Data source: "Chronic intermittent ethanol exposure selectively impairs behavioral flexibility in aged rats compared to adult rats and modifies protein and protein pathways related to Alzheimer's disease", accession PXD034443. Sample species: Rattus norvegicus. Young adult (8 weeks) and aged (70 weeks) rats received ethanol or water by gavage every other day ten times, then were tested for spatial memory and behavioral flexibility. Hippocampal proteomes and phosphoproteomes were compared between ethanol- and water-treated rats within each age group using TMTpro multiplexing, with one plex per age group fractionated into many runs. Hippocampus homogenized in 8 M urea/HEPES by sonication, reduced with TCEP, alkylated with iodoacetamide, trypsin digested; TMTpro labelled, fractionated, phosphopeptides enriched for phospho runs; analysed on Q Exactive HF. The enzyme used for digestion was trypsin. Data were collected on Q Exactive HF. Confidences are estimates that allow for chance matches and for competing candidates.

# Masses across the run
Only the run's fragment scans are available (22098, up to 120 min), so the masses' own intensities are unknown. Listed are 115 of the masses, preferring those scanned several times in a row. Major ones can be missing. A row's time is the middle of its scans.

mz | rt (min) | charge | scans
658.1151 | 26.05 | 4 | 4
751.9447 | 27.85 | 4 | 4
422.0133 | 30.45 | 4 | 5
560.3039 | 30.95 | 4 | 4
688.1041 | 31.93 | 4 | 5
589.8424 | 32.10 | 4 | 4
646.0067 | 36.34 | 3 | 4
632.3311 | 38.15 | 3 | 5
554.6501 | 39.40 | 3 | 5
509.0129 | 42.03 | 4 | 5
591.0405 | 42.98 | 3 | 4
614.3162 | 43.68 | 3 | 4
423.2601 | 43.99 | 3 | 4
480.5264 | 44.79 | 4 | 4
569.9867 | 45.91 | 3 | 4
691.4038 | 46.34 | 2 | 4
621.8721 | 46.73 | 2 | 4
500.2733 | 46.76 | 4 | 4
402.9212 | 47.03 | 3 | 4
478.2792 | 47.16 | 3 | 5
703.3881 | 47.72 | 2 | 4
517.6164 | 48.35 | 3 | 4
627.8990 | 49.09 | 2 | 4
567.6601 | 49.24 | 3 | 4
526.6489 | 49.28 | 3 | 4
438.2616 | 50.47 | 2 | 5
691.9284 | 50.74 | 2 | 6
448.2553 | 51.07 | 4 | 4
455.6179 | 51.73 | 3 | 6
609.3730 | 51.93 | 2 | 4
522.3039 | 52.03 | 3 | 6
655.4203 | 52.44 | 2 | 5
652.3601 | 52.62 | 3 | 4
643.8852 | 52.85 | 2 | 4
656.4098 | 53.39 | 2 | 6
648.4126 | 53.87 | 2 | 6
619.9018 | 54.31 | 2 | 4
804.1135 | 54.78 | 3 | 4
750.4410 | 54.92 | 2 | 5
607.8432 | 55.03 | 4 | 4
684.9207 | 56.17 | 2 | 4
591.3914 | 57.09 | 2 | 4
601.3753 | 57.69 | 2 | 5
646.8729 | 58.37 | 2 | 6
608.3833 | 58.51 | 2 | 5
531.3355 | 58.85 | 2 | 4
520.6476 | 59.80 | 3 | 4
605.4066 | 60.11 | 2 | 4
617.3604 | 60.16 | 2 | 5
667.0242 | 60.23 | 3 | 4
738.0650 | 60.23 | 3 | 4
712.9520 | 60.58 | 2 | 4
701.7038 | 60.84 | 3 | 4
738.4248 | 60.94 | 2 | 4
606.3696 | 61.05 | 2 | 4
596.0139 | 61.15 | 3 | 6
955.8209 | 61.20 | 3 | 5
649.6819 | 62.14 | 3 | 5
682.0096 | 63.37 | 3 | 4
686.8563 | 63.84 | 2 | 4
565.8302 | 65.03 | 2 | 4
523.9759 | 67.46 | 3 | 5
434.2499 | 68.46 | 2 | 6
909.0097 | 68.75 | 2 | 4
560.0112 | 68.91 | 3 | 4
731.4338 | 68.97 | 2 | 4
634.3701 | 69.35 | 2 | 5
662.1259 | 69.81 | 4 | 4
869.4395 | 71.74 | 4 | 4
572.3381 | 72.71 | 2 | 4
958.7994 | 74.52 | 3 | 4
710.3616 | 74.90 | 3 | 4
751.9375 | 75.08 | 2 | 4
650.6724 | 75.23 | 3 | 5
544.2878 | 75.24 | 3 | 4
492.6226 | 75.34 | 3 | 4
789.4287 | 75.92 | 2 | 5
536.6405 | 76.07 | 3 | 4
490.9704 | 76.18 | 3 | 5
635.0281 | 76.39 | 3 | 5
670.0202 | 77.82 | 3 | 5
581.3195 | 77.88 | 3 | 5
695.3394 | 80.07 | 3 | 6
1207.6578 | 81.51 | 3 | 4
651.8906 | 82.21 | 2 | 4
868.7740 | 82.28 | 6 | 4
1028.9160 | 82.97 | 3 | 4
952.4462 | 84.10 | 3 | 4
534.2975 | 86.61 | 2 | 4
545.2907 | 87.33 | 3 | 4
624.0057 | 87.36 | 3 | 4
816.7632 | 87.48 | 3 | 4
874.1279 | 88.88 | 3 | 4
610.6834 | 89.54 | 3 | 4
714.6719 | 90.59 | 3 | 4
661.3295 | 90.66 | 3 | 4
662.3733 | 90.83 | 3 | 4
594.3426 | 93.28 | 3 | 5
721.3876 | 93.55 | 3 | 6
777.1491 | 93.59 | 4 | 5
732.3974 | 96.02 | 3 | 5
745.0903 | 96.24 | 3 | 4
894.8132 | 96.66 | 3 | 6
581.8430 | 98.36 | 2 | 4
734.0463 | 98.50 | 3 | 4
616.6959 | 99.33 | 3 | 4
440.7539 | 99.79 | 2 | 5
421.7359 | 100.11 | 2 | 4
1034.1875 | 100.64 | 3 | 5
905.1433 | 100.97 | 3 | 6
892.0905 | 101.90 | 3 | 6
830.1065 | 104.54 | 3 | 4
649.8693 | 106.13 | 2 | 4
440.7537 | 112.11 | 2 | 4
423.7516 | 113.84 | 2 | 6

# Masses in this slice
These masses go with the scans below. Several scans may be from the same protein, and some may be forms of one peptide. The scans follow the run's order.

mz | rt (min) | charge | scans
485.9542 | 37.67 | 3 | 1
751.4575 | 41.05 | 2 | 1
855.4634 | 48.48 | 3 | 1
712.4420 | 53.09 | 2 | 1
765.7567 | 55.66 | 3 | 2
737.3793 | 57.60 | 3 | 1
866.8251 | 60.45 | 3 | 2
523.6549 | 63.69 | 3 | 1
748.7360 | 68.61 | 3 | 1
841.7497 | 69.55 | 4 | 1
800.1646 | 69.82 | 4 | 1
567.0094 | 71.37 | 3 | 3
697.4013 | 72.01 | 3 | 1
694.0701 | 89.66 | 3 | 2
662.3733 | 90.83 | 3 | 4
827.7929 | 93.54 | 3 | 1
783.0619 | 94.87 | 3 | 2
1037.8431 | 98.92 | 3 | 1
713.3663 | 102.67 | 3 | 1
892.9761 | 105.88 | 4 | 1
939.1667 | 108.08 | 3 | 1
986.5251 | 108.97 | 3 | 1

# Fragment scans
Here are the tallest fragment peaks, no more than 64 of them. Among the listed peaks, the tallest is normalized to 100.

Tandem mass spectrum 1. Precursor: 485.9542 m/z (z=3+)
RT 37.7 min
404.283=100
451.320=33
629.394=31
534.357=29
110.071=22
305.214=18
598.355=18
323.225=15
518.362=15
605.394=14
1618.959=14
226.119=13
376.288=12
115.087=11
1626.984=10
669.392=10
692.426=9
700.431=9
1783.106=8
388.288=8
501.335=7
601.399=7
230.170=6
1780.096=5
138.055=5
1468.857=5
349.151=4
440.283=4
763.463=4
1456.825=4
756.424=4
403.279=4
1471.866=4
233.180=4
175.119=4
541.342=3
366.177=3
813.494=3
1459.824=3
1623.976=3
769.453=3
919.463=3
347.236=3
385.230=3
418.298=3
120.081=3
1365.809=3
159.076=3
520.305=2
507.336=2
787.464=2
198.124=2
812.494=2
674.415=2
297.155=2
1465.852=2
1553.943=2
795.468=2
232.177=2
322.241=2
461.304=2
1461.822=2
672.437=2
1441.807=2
Peak assignments: AS internal 159.076 | PQ-CO internal 198.124 | PQ internal 226.119 | PQA internal 297.155 | tag ion 305.214 | a1 376.288 | b1 404.283 | y1 451.320 | b2 501.335 | y2-CH4SO 534.357 | y2 598.355 | a3 601.399 | y3-CH4SO 605.394 | b3 629.394 | y3 669.392 | a4 672.437 | y4-CH4SO 692.426 | b4 700.431 | y4 756.424 | y5-CH4SO 763.463 | b5-H2O 769.453 | b5 787.464
Suggested sequence: [+304.2071]-VPQASAM[+15.9949]K[+304.2071], firm
Source protein: Adenosylhomocysteinase-like 2 (Ahcyl2, A0A8I6ABA9)

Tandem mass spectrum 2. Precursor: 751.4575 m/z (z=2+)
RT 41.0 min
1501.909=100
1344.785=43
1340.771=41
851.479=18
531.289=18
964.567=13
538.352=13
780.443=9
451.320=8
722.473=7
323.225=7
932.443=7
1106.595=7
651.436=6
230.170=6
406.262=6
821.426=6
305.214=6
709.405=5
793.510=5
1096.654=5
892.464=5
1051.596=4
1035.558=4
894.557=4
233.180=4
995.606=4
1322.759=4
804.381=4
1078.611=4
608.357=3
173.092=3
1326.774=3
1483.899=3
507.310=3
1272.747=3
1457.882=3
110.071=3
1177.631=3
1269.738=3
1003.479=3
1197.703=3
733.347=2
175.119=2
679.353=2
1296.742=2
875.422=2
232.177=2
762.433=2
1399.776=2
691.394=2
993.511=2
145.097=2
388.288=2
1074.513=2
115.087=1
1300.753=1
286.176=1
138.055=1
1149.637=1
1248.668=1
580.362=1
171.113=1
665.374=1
Peak assignments: tag ion 305.214 | b1 406.262 | y1 451.320 | b2 507.310 | y2 538.352 | a3 580.362 | b3 608.357 | y3 651.436 | b4-H2O 691.394 | b4 709.405 | y4 722.473 | b5-H2O 762.433 | b5 780.443 | y5 793.510 | b6 851.479 | y6 894.557 | b7 964.567 | y7 995.606 | b8 1051.596 | y8 1096.654 | precursor 1501.909
Suggested sequence: [+304.2071]-TTTTAAISK[+304.2071], firm
Source protein: Diphosphomevalonate decarboxylase (Mvd, Q62967)

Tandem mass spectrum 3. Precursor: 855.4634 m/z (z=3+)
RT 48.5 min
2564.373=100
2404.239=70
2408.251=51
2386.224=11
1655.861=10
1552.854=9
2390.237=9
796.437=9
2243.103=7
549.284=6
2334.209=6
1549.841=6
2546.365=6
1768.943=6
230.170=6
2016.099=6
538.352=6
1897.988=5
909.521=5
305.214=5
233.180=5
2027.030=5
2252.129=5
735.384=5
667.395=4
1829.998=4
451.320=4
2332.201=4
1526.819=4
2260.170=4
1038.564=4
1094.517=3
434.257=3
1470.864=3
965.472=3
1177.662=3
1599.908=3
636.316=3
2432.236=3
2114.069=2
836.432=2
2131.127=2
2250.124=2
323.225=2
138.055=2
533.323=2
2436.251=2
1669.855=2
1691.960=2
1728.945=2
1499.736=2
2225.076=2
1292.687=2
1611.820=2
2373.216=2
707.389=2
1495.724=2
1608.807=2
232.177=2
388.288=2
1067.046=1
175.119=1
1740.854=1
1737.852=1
Peak assignments: tag ion 305.214 | b1 434.257 | y1 451.320 | y2 538.352 | b2 549.284 | b3 636.316 | y3 667.395 | a4 707.389 | b4 735.384 | y4 796.437 | b5 836.432 | y5 909.521 | b6 965.472 | y6 1038.564 | b7 1094.517 | y7 1470.864 | b8 1526.819 | y8 1599.908 | b9 1655.861 | y9 1728.945 | b10 1768.943 | y10 1829.998 | b11 1897.988 | y12 2016.099 | b12 2027.030 | b13 2114.069 | y13 2131.127 | precursor 2564.373
Suggested sequence: [+304.2071]-EDSVTEEK[+304.2071]EIEESK[+304.2071], firm
Source protein: Zinc finger FYVE domain-containing protein (Zfyve9, A6JYW0)

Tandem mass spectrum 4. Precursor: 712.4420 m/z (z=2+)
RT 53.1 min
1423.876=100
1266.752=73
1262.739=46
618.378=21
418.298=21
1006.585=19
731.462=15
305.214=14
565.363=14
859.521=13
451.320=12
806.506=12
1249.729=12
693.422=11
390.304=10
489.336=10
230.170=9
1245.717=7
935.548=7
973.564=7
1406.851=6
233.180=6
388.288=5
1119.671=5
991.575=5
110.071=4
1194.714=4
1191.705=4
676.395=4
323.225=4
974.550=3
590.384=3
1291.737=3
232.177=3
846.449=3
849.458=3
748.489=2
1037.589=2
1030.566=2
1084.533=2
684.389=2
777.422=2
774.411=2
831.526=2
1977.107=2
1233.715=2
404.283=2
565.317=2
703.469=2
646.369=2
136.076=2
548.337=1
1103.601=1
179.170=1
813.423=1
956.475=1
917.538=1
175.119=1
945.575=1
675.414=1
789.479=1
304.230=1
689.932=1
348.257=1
Peak assignments: tag ion 305.214 | a1 390.304 | b1 418.298 | y1 451.320 | b2 489.336 | y2-NH3 548.337 | y2 565.363 | a3 590.384 | b3 618.378 | y3-H2O 675.414 | y3-NH3 676.395 | y3 693.422 | a4 703.469 | b4 731.462 | y4-NH3 789.479 | y4 806.506 | a5 831.526 | b5 859.521 | y5-H2O 917.538 | y5 935.548 | a6 945.575 | b6 973.564 | y6 1006.585 | precursor 1423.876
Suggested sequence: [+304.2071]-IAELQNK[+304.2071], firm
Source protein: Nucleoprotein TPR (Tpr, F1MA98)

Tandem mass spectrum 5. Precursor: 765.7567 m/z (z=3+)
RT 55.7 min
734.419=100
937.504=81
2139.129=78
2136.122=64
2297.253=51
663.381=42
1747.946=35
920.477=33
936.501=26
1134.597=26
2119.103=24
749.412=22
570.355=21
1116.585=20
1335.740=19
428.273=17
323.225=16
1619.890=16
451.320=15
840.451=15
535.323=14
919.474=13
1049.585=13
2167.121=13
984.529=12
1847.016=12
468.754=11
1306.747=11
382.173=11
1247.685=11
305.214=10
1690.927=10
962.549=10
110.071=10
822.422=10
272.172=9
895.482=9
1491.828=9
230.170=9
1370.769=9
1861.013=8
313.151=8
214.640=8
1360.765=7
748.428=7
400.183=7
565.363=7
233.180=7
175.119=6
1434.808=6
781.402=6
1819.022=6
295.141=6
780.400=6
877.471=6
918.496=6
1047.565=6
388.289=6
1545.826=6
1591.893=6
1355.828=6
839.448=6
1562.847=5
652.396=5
Peak assignments: y1 175.119 | y3(2+) 214.640 | y2 272.172 | PSQ-H2O internal 295.141 | tag ion 305.214 | PSQ internal 313.151 | PSQS internal 400.183 | y3 428.273 | y8(2+) 468.754 | b2 535.323 | b3 663.381 | b4 734.419 | y7-NH3 822.422 | y7 839.448 | b6 918.496 | y8-NH3 919.474 | y8 936.501 | y9 1049.585
Suggested sequence: [+304.2071]-MVQAPSQSLLPPAQDRPR, firm
Source protein: Serine/arginine repetitive matrix 2 (Srrm2, A0A8I6A2Y2)

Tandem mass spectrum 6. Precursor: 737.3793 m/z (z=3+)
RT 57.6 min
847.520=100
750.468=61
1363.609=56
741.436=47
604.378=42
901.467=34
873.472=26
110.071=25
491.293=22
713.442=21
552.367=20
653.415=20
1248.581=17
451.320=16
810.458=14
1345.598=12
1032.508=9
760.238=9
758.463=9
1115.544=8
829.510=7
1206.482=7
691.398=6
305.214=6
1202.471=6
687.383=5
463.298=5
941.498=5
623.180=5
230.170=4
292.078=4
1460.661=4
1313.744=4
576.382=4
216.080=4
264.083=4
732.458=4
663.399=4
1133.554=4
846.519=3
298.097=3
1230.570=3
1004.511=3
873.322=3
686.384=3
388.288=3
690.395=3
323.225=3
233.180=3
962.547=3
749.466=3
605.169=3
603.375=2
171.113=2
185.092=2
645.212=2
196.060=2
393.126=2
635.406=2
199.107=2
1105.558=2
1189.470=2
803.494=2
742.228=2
Peak assignments: immonium H 110.071 | PT-CO internal 171.113 | PT internal 199.107 | C[+57.0215]M-CO internal 264.083 | C[+57.0215]M internal 292.078 | HC[+57.0215] internal 298.097 | tag ion 305.214 | C[+57.0215]MT internal 393.126 | y1 451.320 | a1 463.298 | b1 491.293 | y2 552.367 | a2 576.382 | b2 604.378 | y3-H2O 635.406 | y3 653.415 | a3 713.442 | y4-H2O 732.458 | b3 741.436 | y4 750.468 | y5-H2O 829.510 | y5 847.520 | a4 873.472 | b4 901.467 | y6 962.547 | a5 1004.511 | b5 1032.508 | precursor(2+) 1105.558 | b6-H2O 1115.544 | b6 1133.554 | b7-H2O 1230.570 | b7 1248.581 | b8-H2O 1345.598 | b8 1363.609 | b9 1460.661
Suggested sequence: [+304.2071]-WLHC[+57.0215]MTDDPPTTK[+304.2071], firm
Source protein: NADH dehydrogenase [ubiquinone] 1 alpha subcomplex subunit 12 (Ndufa12, F1LXA0)

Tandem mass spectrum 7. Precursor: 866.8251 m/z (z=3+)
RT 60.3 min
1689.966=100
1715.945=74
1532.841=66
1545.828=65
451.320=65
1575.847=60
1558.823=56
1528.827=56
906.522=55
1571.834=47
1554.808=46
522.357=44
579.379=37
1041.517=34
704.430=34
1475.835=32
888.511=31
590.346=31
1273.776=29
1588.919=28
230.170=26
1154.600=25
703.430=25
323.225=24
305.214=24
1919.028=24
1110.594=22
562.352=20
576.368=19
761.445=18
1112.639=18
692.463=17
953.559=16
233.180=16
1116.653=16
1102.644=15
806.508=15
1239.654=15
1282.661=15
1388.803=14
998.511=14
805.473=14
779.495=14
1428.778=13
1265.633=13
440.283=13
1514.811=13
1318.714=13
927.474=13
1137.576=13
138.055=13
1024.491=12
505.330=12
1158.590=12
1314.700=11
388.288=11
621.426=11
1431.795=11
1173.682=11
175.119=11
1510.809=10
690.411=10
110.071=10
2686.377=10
Peak assignments: tag ion 305.214 | y1 451.320 | b2 505.330 | y2 522.357 | b3 576.368 | y3 621.426 | b4 704.430 | y5 779.495 | b5 805.473 | b6-H2O 888.511 | b6 906.522 | y7 953.559 | b8 1102.644 | b9 1173.682 | b12-NH3 1428.778 | b13-H2O 1514.811
Suggested sequence: [+304.2071]-SIAQTTPVAGSQSLSSGTVAK[+304.2071], firm
Source protein: Serine/arginine repetitive matrix 2 (Srrm2, A0A8I6A2Y2)

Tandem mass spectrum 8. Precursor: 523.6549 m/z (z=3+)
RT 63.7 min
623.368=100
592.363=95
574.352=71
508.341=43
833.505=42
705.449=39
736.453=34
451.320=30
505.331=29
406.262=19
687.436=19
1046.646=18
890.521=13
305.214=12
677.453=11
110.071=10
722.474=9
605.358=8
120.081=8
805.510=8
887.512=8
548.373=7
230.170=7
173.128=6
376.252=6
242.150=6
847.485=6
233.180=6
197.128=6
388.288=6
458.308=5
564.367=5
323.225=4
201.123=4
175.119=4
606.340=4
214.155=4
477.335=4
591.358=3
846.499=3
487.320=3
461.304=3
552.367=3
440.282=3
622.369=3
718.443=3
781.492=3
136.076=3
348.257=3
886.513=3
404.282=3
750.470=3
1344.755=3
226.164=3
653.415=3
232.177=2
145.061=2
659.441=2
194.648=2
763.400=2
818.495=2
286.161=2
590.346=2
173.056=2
Peak assignments: DG-CO internal 145.061 | DG internal 173.056 | SL-CO internal 173.128 | SL internal 201.123 | LQ-CO internal 214.155 | y1(2+) 226.164 | LQ internal 242.150 | tag ion 305.214 | b1 406.262 | y1 451.320 | a2 477.335 | b2-H2O 487.320 | b2 505.331 | y2 508.341 | a3 564.367 | b3-H2O 574.352 | b3 592.363 | y3-H2O 605.358 | y3-NH3 606.340 | y3 623.368 | a4 677.453 | b4-H2O 687.436 | b4 705.449 | y4-H2O 718.443 | y4 736.453 | a5 805.510 | b5 833.505 | y5-H2O 846.499 | y5-NH3 847.485
Suggested sequence: [+304.2071]-TVSLQIDGK[+304.2071], firm
Source protein: DIRAS family GTPase 2 (Diras2, A0A8I5ZKR8)

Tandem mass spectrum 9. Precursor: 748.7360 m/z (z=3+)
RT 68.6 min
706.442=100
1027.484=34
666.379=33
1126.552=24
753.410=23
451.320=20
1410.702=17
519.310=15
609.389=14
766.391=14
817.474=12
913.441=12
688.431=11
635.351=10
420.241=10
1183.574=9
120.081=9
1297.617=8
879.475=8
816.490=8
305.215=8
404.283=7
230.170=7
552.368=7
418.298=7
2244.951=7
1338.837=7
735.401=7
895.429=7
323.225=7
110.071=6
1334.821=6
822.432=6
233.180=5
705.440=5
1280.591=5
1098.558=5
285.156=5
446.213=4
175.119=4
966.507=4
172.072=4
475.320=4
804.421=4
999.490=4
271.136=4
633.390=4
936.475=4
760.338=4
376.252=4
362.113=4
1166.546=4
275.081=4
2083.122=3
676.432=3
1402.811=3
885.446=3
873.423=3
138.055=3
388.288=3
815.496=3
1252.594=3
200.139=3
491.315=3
Peak assignments: immonium F 120.081 | GN internal 172.072 | C[+57.0215]N internal 275.081 | GNL internal 285.156 | tag ion 305.215 | SC[+57.0215]N internal 362.113 | b1 420.241 | y1 451.320 | a2 491.315 | b2 519.310 | y2 552.368 | y3 609.389 | b3 666.379 | y4-H2O 688.431 | y4 706.442 | b4-H2O 735.401 | b4 753.410 | y5-H2O 816.490 | y5-NH3 817.474 | a5 885.446 | b5-H2O 895.429 | b5 913.441 | a6 999.490 | b6 1027.484 | a7 1098.558 | b7 1126.552 | b8-NH3 1166.546 | b8 1183.574 | b9-NH3 1280.591 | b9 1297.617 | b10 1410.702
Suggested sequence: [+304.2071]-DVFSC[+57.0215]NVGNLQPGTK[+304.2071], firm
Source protein: von Willebrand factor A domain-containing protein 5A (Vwa5a, Q75WE7)

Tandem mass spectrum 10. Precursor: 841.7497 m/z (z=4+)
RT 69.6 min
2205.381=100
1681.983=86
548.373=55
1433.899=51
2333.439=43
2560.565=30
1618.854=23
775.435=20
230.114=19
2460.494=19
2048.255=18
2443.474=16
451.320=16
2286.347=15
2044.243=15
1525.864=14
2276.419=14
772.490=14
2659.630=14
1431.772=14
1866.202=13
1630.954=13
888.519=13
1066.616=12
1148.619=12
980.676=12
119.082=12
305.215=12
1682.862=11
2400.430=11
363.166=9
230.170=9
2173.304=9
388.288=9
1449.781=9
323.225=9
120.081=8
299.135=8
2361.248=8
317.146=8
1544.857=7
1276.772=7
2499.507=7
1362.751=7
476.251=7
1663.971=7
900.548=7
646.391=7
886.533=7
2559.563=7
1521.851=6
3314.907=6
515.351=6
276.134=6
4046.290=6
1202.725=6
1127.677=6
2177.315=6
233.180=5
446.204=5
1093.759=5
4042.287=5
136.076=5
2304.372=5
Peak assignments: immonium F 120.081 | b2 230.114 | FQ internal 276.134 | b3-H2O 299.135 | tag ion 305.215 | b3 317.146 | QSF internal 363.166 | b4-H2O 446.204 | y1 451.320 | SFQL internal 476.251 | y2 548.373 | PELK[+304.2071] internal 772.490 | PNEIK[+304.2071] internal 886.533 | y3 980.676 | y4 1093.759 | y7 1433.899 | y8 1866.202 | y11 2205.381 | y12 2276.419 | y13 2333.439 | y14-H2O 2443.474 | y15 2560.565 | y16 2659.630
Suggested sequence: TQSFQLVVQGAPELK[+304.2071]PNEIK[+304.2071]PK[+304.2071], firm
Source protein: Basal cell adhesion molecule (Bcam, Q9ESS6)

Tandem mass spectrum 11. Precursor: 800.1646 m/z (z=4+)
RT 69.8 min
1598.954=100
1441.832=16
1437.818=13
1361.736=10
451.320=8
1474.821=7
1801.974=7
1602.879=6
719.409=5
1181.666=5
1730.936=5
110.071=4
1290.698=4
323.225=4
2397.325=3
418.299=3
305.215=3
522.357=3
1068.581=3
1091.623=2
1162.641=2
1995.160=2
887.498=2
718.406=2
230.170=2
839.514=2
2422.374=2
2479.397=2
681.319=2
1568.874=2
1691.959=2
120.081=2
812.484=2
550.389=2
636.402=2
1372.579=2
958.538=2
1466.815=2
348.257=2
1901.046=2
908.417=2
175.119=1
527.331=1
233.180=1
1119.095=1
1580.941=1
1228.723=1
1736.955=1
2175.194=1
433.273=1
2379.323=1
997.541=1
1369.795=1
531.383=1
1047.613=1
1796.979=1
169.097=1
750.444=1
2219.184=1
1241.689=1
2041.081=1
Peak assignments: no assignments
Suggested sequence: no reliable match
Part of the spectrum fits: [+304.2071]-ILAQAAAEGVPVR (2+, m/z 799.98): y1 175.119 | y5 527.331 | b2 531.383 | y10 997.541 | y11 1068.581 | y12 1181.666 | b10 1228.723

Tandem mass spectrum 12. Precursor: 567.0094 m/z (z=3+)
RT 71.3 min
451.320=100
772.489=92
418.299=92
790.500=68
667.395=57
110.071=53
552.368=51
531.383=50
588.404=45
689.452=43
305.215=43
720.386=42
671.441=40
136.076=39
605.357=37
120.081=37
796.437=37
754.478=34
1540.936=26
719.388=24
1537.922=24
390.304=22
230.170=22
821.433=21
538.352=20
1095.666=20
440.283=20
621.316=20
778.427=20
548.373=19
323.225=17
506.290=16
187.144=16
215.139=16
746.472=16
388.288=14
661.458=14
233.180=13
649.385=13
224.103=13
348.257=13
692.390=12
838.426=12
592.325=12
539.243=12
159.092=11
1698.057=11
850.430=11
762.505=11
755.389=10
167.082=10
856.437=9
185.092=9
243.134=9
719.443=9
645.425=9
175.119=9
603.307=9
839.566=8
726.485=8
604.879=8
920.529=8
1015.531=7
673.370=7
Peak assignments: TL-CO internal 187.144 | TL internal 215.139 | LE internal 243.134 | tag ion 305.215 | a1 390.304 | b1 418.299 | y1 451.320 | b2 531.383 | y2 552.368 | b3 588.404 | y3-H2O 649.385 | a4 661.458 | y3 667.395 | b4-H2O 671.441 | b4 689.452 | a5 762.505 | b5-H2O 772.489 | y4-H2O 778.427 | b5 790.500 | y4 796.437
Suggested sequence: [+304.2071]-ILGTTLEDTK[+304.2071], firm
Source protein: von Willebrand factor A domain-containing protein 5A (Vwa5a, Q75WE7)

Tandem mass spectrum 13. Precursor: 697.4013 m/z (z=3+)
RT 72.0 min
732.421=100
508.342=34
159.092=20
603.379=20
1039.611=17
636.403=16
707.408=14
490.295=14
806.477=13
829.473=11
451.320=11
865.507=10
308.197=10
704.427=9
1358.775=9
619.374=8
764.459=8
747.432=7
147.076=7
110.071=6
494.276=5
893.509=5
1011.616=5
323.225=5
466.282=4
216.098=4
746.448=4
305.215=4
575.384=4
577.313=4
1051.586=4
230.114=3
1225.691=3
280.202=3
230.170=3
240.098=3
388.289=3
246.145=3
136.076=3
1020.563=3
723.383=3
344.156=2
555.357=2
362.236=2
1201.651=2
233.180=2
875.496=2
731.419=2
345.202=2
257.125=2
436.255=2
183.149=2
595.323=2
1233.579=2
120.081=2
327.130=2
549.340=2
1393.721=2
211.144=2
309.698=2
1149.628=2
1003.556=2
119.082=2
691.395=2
Peak assignments: immonium W 159.092 | PL-CO internal 183.149 | PL internal 211.144 | TQ internal 230.114 | QQ internal 257.125 | tag ion 305.215 | PPL internal 308.197 | b1 362.236 | y1 451.320 | b2 490.295 | PPLW internal 494.276 | y2 508.342 | a3 575.384 | PPLWT internal 595.323 | b3 603.379 | y3-NH3 619.374 | y3 636.403 | precursor-H2O(3+) 691.395 | a4 704.427 | PPLWTQ internal 723.383 | b4 732.421 | y4-H2O 746.448 | y4-NH3 747.432 | y4 764.459 | b5 829.473 | y5 865.507 | a7 1011.616 | b7 1039.611 | y6 1051.586 | b8 1225.691 | y9 1358.775
Suggested sequence: [+304.2071]-GQLEPPLWTQQGK[+304.2071], firm
Source protein: Small G protein signaling modulator 2 (Sgsm2, A0A0U1RS33)

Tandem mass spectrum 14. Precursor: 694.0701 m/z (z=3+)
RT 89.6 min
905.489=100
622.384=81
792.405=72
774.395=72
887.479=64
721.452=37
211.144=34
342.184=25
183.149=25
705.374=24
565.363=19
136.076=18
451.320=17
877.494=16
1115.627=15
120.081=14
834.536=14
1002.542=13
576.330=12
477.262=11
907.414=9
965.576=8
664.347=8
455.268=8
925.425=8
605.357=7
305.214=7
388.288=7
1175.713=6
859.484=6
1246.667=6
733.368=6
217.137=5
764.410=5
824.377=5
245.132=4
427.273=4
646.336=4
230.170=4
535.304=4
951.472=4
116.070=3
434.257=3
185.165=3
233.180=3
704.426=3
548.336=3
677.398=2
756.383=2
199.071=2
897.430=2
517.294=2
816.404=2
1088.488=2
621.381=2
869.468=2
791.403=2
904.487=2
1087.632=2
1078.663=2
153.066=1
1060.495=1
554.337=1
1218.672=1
Peak assignments: IP-CO internal 183.149 | IP internal 211.144 | IM-CO internal 217.137 | IM internal 245.132 | tag ion 305.214 | PIM internal 342.184 | y1 451.320 | IPIM internal 455.268 | b2 477.262 | a3 548.336 | PIMLV internal 554.337 | y2 565.363 | b3 576.330 | y3-NH3 605.357 | y3 622.384 | y4-NH3 704.426 | b4 705.374 | y4 721.452 | a5 764.410 | b5-H2O 774.395 | b5 792.405 | y5 834.536 | a6 877.494 | b6-H2O 887.479 | b6 905.489 | y6 965.576 | b7 1002.542 | y7 1078.663 | a8 1087.632 | b8 1115.627 | y8 1175.713 | a9 1218.672 | b9 1246.667
Suggested sequence: [+304.2071]-GDVESIPIMLVGNK[+304.2071], firm
Source protein: DIRAS family GTPase 2 (Diras2, A0A8I5ZKR8)

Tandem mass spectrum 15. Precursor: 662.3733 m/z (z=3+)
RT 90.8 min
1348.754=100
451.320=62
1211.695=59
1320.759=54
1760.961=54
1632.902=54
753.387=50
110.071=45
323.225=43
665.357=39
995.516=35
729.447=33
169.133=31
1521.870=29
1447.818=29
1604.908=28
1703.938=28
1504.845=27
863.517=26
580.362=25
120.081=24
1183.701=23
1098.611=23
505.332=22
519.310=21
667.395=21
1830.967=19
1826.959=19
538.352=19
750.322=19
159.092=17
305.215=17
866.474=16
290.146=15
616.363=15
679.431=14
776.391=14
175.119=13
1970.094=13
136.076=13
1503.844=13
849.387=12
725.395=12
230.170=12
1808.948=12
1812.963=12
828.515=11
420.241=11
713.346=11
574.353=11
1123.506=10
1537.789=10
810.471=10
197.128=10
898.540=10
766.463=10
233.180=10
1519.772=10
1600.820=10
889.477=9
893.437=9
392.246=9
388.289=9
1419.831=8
Peak assignments: no assignments
Suggested sequence: unidentified

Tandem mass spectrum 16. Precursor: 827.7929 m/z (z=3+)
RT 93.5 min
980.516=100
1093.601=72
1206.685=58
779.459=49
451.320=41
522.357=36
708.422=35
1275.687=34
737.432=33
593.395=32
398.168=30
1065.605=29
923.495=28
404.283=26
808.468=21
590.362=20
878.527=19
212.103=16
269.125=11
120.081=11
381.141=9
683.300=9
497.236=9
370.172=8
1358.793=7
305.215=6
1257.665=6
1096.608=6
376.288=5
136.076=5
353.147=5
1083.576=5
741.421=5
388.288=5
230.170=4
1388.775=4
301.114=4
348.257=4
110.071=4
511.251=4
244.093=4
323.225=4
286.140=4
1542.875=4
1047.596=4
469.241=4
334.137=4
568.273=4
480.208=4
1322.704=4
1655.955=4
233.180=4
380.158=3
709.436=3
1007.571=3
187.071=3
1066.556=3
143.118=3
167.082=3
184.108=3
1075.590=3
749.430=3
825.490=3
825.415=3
Peak assignments: immonium F 120.081 | PN-CO internal 184.108 | AD internal 187.071 | PN internal 212.103 | ADG internal 244.093 | PNG internal 269.125 | DGI internal 286.140 | NGE internal 301.114 | tag ion 305.215 | a1 376.288 | PNGE internal 398.168 | b1 404.283 | y1 451.320 | PNGEV internal 497.236 | y2 522.357 | PNGEVA internal 568.273 | b2 590.362 | y3 593.395 | y4 708.422 | a3 709.436 | b3 737.432 | y5 779.459 | b4 808.468 | y6 878.527 | b5 923.495 | b6 980.516 | y7 1007.571 | a7 1065.605 | b7-H2O 1075.590 | b7 1093.601 | b8 1206.685 | y10-H2O 1257.665 | y10 1275.687 | y11 1388.775
Suggested sequence: [+304.2071]-VWFADGILPNGEVADAAK[+304.2071], firm
Source protein: Zinc finger FYVE domain-containing protein (Zfyve9, A6JYW0)

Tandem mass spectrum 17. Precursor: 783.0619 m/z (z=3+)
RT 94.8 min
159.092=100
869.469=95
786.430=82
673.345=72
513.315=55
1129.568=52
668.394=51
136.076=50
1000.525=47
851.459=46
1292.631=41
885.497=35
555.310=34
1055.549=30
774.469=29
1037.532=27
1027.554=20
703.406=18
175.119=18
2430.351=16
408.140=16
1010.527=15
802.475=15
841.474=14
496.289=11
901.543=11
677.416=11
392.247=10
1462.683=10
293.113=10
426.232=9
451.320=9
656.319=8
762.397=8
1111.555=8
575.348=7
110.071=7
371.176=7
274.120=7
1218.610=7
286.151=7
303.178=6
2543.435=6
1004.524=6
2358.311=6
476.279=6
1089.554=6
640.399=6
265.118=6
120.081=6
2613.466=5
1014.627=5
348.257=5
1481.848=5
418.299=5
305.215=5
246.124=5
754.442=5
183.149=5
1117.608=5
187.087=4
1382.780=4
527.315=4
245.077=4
Peak assignments: immonium Y 136.076 | immonium W 159.092 | y1 175.119 | ED internal 245.077 | SW-CO internal 246.124 | YE-CO internal 265.118 | SW internal 274.120 | y2-NH3 286.151 | YE internal 293.113 | y2 303.178 | tag ion 305.215 | LC[+57.0215]P internal 371.176 | b1 392.247 | YED internal 408.140 | y4-NH3 496.289 | y4 513.315 | a2 527.315 | b2 555.310 | a3 640.399 | y5-NH3 656.319 | b3 668.394 | y5 673.345 | y6 786.430 | a5 841.474 | b5-H2O 851.459 | b5 869.469 | y7 885.497 | y8 1000.525 | a6 1027.554 | b6-H2O 1037.532 | b6 1055.549 | y9-H2O 1111.555 | y9 1129.568 | b7 1218.610 | y10 1292.631 | b9 1462.683
Suggested sequence: [+304.2071]-SYLNSWYEDVLC[+57.0215]PIQR, firm
Source protein: Similar to human chromosome 17 open reading frame 75 (C10h17orf75, D3ZEJ9)

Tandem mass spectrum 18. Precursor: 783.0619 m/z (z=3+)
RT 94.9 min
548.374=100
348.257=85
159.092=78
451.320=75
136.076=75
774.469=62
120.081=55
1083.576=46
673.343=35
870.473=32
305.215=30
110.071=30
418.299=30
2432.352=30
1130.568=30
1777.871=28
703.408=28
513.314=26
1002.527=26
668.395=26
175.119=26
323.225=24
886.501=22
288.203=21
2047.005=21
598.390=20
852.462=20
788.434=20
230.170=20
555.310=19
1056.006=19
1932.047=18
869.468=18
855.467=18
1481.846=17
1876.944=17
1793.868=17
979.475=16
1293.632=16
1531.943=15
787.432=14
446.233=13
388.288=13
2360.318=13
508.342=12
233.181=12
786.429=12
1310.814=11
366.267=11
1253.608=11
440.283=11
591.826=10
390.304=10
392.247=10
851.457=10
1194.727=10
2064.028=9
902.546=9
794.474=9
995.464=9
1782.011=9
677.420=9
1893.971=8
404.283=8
Same precursor as scan 17 and at about the same time. The peaks in common include scan 17's b1, b2, b3, b5, y1, y4, y5 and y6.
Peak assignments: immonium Y 136.076 | immonium W 159.092 | y1 175.119 | tag ion 305.215 | b1 392.247 | y4 513.314 | b2 555.310 | b3 668.395 | y5 673.343 | y6 786.429 | b5-H2O 851.457 | b5 869.468
Suggested sequence: [+304.2071]-SYLNSWYEDVLC[+57.0215]PIQR, firm
Source protein: Similar to human chromosome 17 open reading frame 75 (C10h17orf75, D3ZEJ9)

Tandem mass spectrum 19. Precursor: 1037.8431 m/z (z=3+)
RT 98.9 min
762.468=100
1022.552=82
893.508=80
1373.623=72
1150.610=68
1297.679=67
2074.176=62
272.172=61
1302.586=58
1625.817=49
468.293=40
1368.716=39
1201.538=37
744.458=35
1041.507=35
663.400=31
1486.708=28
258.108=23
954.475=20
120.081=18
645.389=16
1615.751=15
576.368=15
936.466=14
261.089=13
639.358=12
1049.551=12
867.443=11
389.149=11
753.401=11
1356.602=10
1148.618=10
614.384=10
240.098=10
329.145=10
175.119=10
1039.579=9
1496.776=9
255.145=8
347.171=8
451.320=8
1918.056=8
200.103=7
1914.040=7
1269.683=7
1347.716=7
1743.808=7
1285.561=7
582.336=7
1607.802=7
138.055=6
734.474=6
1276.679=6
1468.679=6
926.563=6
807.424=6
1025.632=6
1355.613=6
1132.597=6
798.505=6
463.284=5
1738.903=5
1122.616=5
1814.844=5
Peak assignments: immonium F 120.081 | y1 175.119 | AQ internal 200.103 | EQ-H2O internal 240.098 | y2-NH3 255.145 | EQ internal 258.108 | ME internal 261.089 | y2 272.172 | AQE internal 329.145 | QFA internal 347.171 | MEQ internal 389.149 | b2 463.284 | y4 468.293 | b3 576.368 | y5 582.336 | y6 639.358 | b4-H2O 645.389 | b4 663.400 | a5 734.474 | b5-H2O 744.458 | y7 753.401 | b5 762.468 | y8 867.443 | b6 893.508 | y9-H2O 936.466 | y9 954.475 | b7 1022.552 | y10 1041.507 | a8 1122.616 | b8-H2O 1132.597 | b8 1150.610 | y11 1201.538 | a9 1269.683 | y12-NH3 1285.561 | b9 1297.679 | y12 1302.586 | y13-H2O 1355.613 | y13-NH3 1356.602 | b10 1368.716 | y13 1373.623 | y14 1486.708 | b11 1496.776 | b12-H2O 1607.802 | y15 1615.751 | b12 1625.817 | b13 1738.903 | y16 1743.808 | y17 1814.844
Suggested sequence: [+304.2071]-GTLSVMEQFAQEIATC[+57.0215]SSNNGNPVPR, firm
Source protein: Basal cell adhesion molecule (Bcam, Q9ESS6)

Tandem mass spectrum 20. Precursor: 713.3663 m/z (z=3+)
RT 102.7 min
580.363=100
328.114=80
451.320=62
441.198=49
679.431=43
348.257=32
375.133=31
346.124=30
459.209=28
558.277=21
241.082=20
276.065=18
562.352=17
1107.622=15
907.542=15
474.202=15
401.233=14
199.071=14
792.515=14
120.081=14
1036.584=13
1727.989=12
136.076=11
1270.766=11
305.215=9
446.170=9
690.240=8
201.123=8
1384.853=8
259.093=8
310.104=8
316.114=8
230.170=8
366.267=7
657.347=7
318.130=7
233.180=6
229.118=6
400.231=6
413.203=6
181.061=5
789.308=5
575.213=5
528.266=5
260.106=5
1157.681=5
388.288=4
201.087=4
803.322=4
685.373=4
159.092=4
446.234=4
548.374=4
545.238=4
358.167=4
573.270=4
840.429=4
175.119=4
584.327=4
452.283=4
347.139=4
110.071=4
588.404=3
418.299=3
Peak assignments: AE internal 201.087 | SL internal 201.123 | DL internal 229.118 | b2-H2O 241.082 | b2 259.093 | VC[+57.0215] internal 260.106 | C[+57.0215]D internal 276.065 | tag ion 305.215 | AED internal 316.114 | a3 318.130 | b3-H2O 328.114 | b3 346.124 | VC[+57.0215]D internal 375.133 | b4-H2O 441.198 | C[+57.0215]DVA internal 446.170 | y1 451.320 | b4 459.209 | VVC[+57.0215]D internal 474.202 | b5 558.277 | y2-H2O 562.352 | y2 580.363 | b6 657.347 | y3 679.431 | y4 792.515 | y5 907.542 | y6 1036.584 | y7 1107.622
Suggested sequence: [+42.0106]-SESLVVC[+57.0215]DVAEDLVEK[+304.2071], firm
Source protein: Glia maturation factor beta (Gmfb, Q63228)

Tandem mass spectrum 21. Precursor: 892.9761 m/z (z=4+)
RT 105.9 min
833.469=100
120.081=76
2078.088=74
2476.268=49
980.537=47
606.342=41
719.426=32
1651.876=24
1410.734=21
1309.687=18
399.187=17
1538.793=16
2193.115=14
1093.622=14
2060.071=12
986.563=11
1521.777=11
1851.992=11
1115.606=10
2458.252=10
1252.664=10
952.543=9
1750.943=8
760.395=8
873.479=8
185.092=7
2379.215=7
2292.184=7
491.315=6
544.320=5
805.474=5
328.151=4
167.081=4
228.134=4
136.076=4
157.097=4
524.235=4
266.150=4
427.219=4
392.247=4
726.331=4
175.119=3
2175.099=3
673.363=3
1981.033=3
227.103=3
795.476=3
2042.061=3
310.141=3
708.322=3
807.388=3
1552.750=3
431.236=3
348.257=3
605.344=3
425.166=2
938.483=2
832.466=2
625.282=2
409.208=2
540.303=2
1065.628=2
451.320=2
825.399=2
Peak assignments: immonium F 120.081 | PS-CO internal 157.097 | PS-H2O internal 167.081 | y1 175.119 | PS internal 185.092 | PE internal 227.103 | LN internal 228.134 | PET-H2O internal 310.141 | PET internal 328.151 | b1 392.247 | PSVD internal 399.187 | PETV internal 427.219 | y3 431.236 | b2 491.315 | PETVL internal 540.303 | y4 544.320 | b3 606.342 | PSVDPE internal 625.282 | y5 673.363 | b4 719.426 | y6 760.395 | a5 805.474 | b5 833.469 | y7 873.479 | a6 952.543 | b6 980.537 | y8 986.563 | a7 1065.628 | b7 1093.622 | y9 1115.606 | y10 1252.664 | y11 1309.687 | y12 1410.734 | y13-NH3 1521.777 | y13 1538.793 | y14 1651.876 | y15 1750.943 | y16 1851.992 | y17 1981.033 | y18-H2O 2060.071 | y18 2078.088 | y19-H2O 2175.099 | y19 2193.115 | y20 2292.184 | y21 2379.215 | y22-H2O 2458.252 | y22 2476.268
Suggested sequence: [+304.2071]-SVDLNFLPSVDPETVLQTGHELLSELQQR, firm
Source protein: SEC14 domain and spectrin repeat-containing protein 1 (Sestd1, B5DFL9)

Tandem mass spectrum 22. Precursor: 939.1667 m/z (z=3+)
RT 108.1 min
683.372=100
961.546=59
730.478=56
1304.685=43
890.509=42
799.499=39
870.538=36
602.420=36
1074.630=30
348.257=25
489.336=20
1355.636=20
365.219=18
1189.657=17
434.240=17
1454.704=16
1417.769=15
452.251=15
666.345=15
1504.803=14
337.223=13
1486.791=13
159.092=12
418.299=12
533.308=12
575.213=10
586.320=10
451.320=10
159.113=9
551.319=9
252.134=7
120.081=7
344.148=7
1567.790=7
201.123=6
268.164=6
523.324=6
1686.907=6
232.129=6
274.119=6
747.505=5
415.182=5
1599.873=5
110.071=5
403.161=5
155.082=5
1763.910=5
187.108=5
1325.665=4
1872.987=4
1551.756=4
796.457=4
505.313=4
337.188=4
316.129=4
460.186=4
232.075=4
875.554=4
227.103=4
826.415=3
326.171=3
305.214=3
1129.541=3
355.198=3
Peak assignments: PG internal 155.082 | immonium W 159.092 | SV-CO internal 159.113 | SV internal 187.108 | IS internal 201.123 | C[+57.0215]A internal 232.075 | y2 232.129 | PPG internal 252.134 | PGL internal 268.164 | SW internal 274.119 | tag ion 305.214 | WE internal 316.129 | LDD internal 344.148 | PGLS internal 355.198 | LPPG internal 365.219 | SWE internal 403.161 | ALDD internal 415.182 | b1 418.299 | PPGLS internal 452.251 | C[+57.0215]ALD internal 460.186 | b2 489.336 | PPGLSV internal 551.319 | y6 586.320 | b3 602.420 | y7-NH3 666.345 | y7 683.372 | b4 730.478 | y8 796.457 | b5 890.509 | b6 961.546 | b7 1074.630 | b8 1189.657 | b9 1304.685 | b10 1417.769 | b11-H2O 1486.791 | b11 1504.803 | b12-H2O 1599.873 | b13-H2O 1686.907 | b14-H2O 1872.987
Suggested sequence: [+304.2071]-LALQC[+57.0215]ALDDISLSWELPPGLSVN, firm
Source protein: von Willebrand factor A domain-containing protein 5A (Vwa5a, Q75WE7)

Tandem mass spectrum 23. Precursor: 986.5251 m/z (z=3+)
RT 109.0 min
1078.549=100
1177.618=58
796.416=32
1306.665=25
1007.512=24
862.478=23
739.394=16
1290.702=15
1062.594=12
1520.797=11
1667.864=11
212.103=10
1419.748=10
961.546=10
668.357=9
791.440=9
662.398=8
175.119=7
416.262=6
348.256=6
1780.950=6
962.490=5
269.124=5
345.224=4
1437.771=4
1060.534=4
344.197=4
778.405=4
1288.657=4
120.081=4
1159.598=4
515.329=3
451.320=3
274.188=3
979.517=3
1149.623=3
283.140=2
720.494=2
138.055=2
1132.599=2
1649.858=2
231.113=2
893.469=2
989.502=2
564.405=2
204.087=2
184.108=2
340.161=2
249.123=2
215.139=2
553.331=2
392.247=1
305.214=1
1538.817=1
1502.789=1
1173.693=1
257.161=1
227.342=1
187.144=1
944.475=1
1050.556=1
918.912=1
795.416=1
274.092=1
Peak assignments: immonium F 120.081 | y1 175.119 | PN-CO internal 184.108 | TL-CO internal 187.144 | PN internal 212.103 | TL internal 215.139 | FT-H2O internal 231.113 | FT internal 249.123 | y2-NH3 257.161 | GPN internal 269.124 | y2 274.188 | PNA internal 283.140 | tag ion 305.214 | AGPN internal 340.161 | y3 345.224 | y4 416.262 | y5 515.329 | b2 553.331 | y6 662.398 | b3 668.357 | b4 739.394 | b5-H2O 778.405 | y7 791.440 | b5 796.416 | y8 862.478 | b6 893.469 | y9 961.546 | a7 979.517 | b7-H2O 989.502 | b7 1007.512 | a8 1050.556 | b8-H2O 1060.534 | y10 1062.594 | b8 1078.549 | a9 1149.623 | b9-H2O 1159.598 | b9 1177.618 | y12-H2O 1288.657 | b10 1290.702 | y12 1306.665 | y13 1419.748 | b11 1437.771 | y14-H2O 1502.789 | y14 1520.797 | b12 1538.817 | y15-H2O 1649.858 | y15 1667.864 | b14 1780.950
Suggested sequence: [+304.2071]-TFDAGPNAVIFTLEDTVAEFVAAVR, firm
Source protein: Diphosphomevalonate decarboxylase (Mvd, Q62967)

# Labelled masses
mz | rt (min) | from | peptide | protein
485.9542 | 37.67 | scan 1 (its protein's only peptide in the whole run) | [+304.2071]-VPQASAM[+15.9949]K[+304.2071] | Ahcyl2 (rests on one peptide)
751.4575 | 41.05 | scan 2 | [+304.2071]-TTTTAAISK[+304.2071] | Mvd
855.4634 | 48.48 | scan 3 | [+304.2071]-EDSVTEEK[+304.2071]EIEESK[+304.2071] | Zfyve9
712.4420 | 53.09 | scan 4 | [+304.2071]-IAELQNK[+304.2071] | Tpr
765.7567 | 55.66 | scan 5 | [+304.2071]-MVQAPSQSLLPPAQDRPR | Srrm2
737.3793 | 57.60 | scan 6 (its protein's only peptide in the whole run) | [+304.2071]-WLHC[+57.0215]MTDDPPTTK[+304.2071] | Ndufa12 (rests on one peptide)
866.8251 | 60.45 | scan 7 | [+304.2071]-SIAQTTPVAGSQSLSSGTVAK[+304.2071] | Srrm2
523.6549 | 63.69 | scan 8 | [+304.2071]-TVSLQIDGK[+304.2071] | Diras2
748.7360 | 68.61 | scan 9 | [+304.2071]-DVFSC[+57.0215]NVGNLQPGTK[+304.2071] | Vwa5a
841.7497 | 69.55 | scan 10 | TQSFQLVVQGAPELK[+304.2071]PNEIK[+304.2071]PK[+304.2071] | Bcam
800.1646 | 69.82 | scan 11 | unknown | -
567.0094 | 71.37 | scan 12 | [+304.2071]-ILGTTLEDTK[+304.2071] | Vwa5a
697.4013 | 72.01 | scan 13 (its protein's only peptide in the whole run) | [+304.2071]-GQLEPPLWTQQGK[+304.2071] | Sgsm2 (rests on one peptide)
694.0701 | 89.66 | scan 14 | [+304.2071]-GDVESIPIMLVGNK[+304.2071] | Diras2
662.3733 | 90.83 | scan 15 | unknown | -
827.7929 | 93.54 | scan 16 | [+304.2071]-VWFADGILPNGEVADAAK[+304.2071] | Zfyve9
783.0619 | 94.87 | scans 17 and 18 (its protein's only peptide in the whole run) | [+304.2071]-SYLNSWYEDVLC[+57.0215]PIQR | C10h17orf75 (rests on one peptide)
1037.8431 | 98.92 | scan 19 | [+304.2071]-GTLSVMEQFAQEIATC[+57.0215]SSNNGNPVPR | Bcam
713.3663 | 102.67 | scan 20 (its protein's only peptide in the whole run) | [+42.0106]-SESLVVC[+57.0215]DVAEDLVEK[+304.2071] | Gmfb (rests on one peptide)
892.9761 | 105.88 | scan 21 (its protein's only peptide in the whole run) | [+304.2071]-SVDLNFLPSVDPETVLQTGHELLSELQQR | Sestd1 (rests on one peptide)
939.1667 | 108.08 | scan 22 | [+304.2071]-LALQC[+57.0215]ALDDISLSWELPPGLSVN | Vwa5a
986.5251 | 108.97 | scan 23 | [+304.2071]-TFDAGPNAVIFTLEDTVAEFVAAVR | Mvd

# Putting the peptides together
- Scans 2 and 23: 2 peptides of Diphosphomevalonate decarboxylase (Mvd, Q62967). These scans cover residues 51-59 and 304-328 of its 401 residues.
- Scans 3 and 16: 2 peptides of Zinc finger FYVE domain-containing protein (Zfyve9, A6JYW0). These scans cover residues 473-486 and 801-818 of its 1398 residues.
- Scans 5 and 7: 2 peptides of Serine/arginine repetitive matrix 2 (Srrm2, A0A8I6A2Y2). These scans cover residues 2389-2406 and 2419-2439 of its 2707 residues.
- Scans 8 and 14: 2 peptides of DIRAS family GTPase 2 (Diras2, A0A8I5ZKR8). These scans cover residues 109-122 and 173-181 of its 199 residues.
- Scans 9, 12 and 22: 3 peptides of von Willebrand factor A domain-containing protein 5A (Vwa5a, Q75WE7). These scans cover residues 108-122, 460-482 and 713-722 of its 822 residues.
- Scans 10 and 19: 2 peptides of Basal cell adhesion molecule (Bcam, Q9ESS6). These scans cover residues 151-176 and 432-453 of its 624 residues.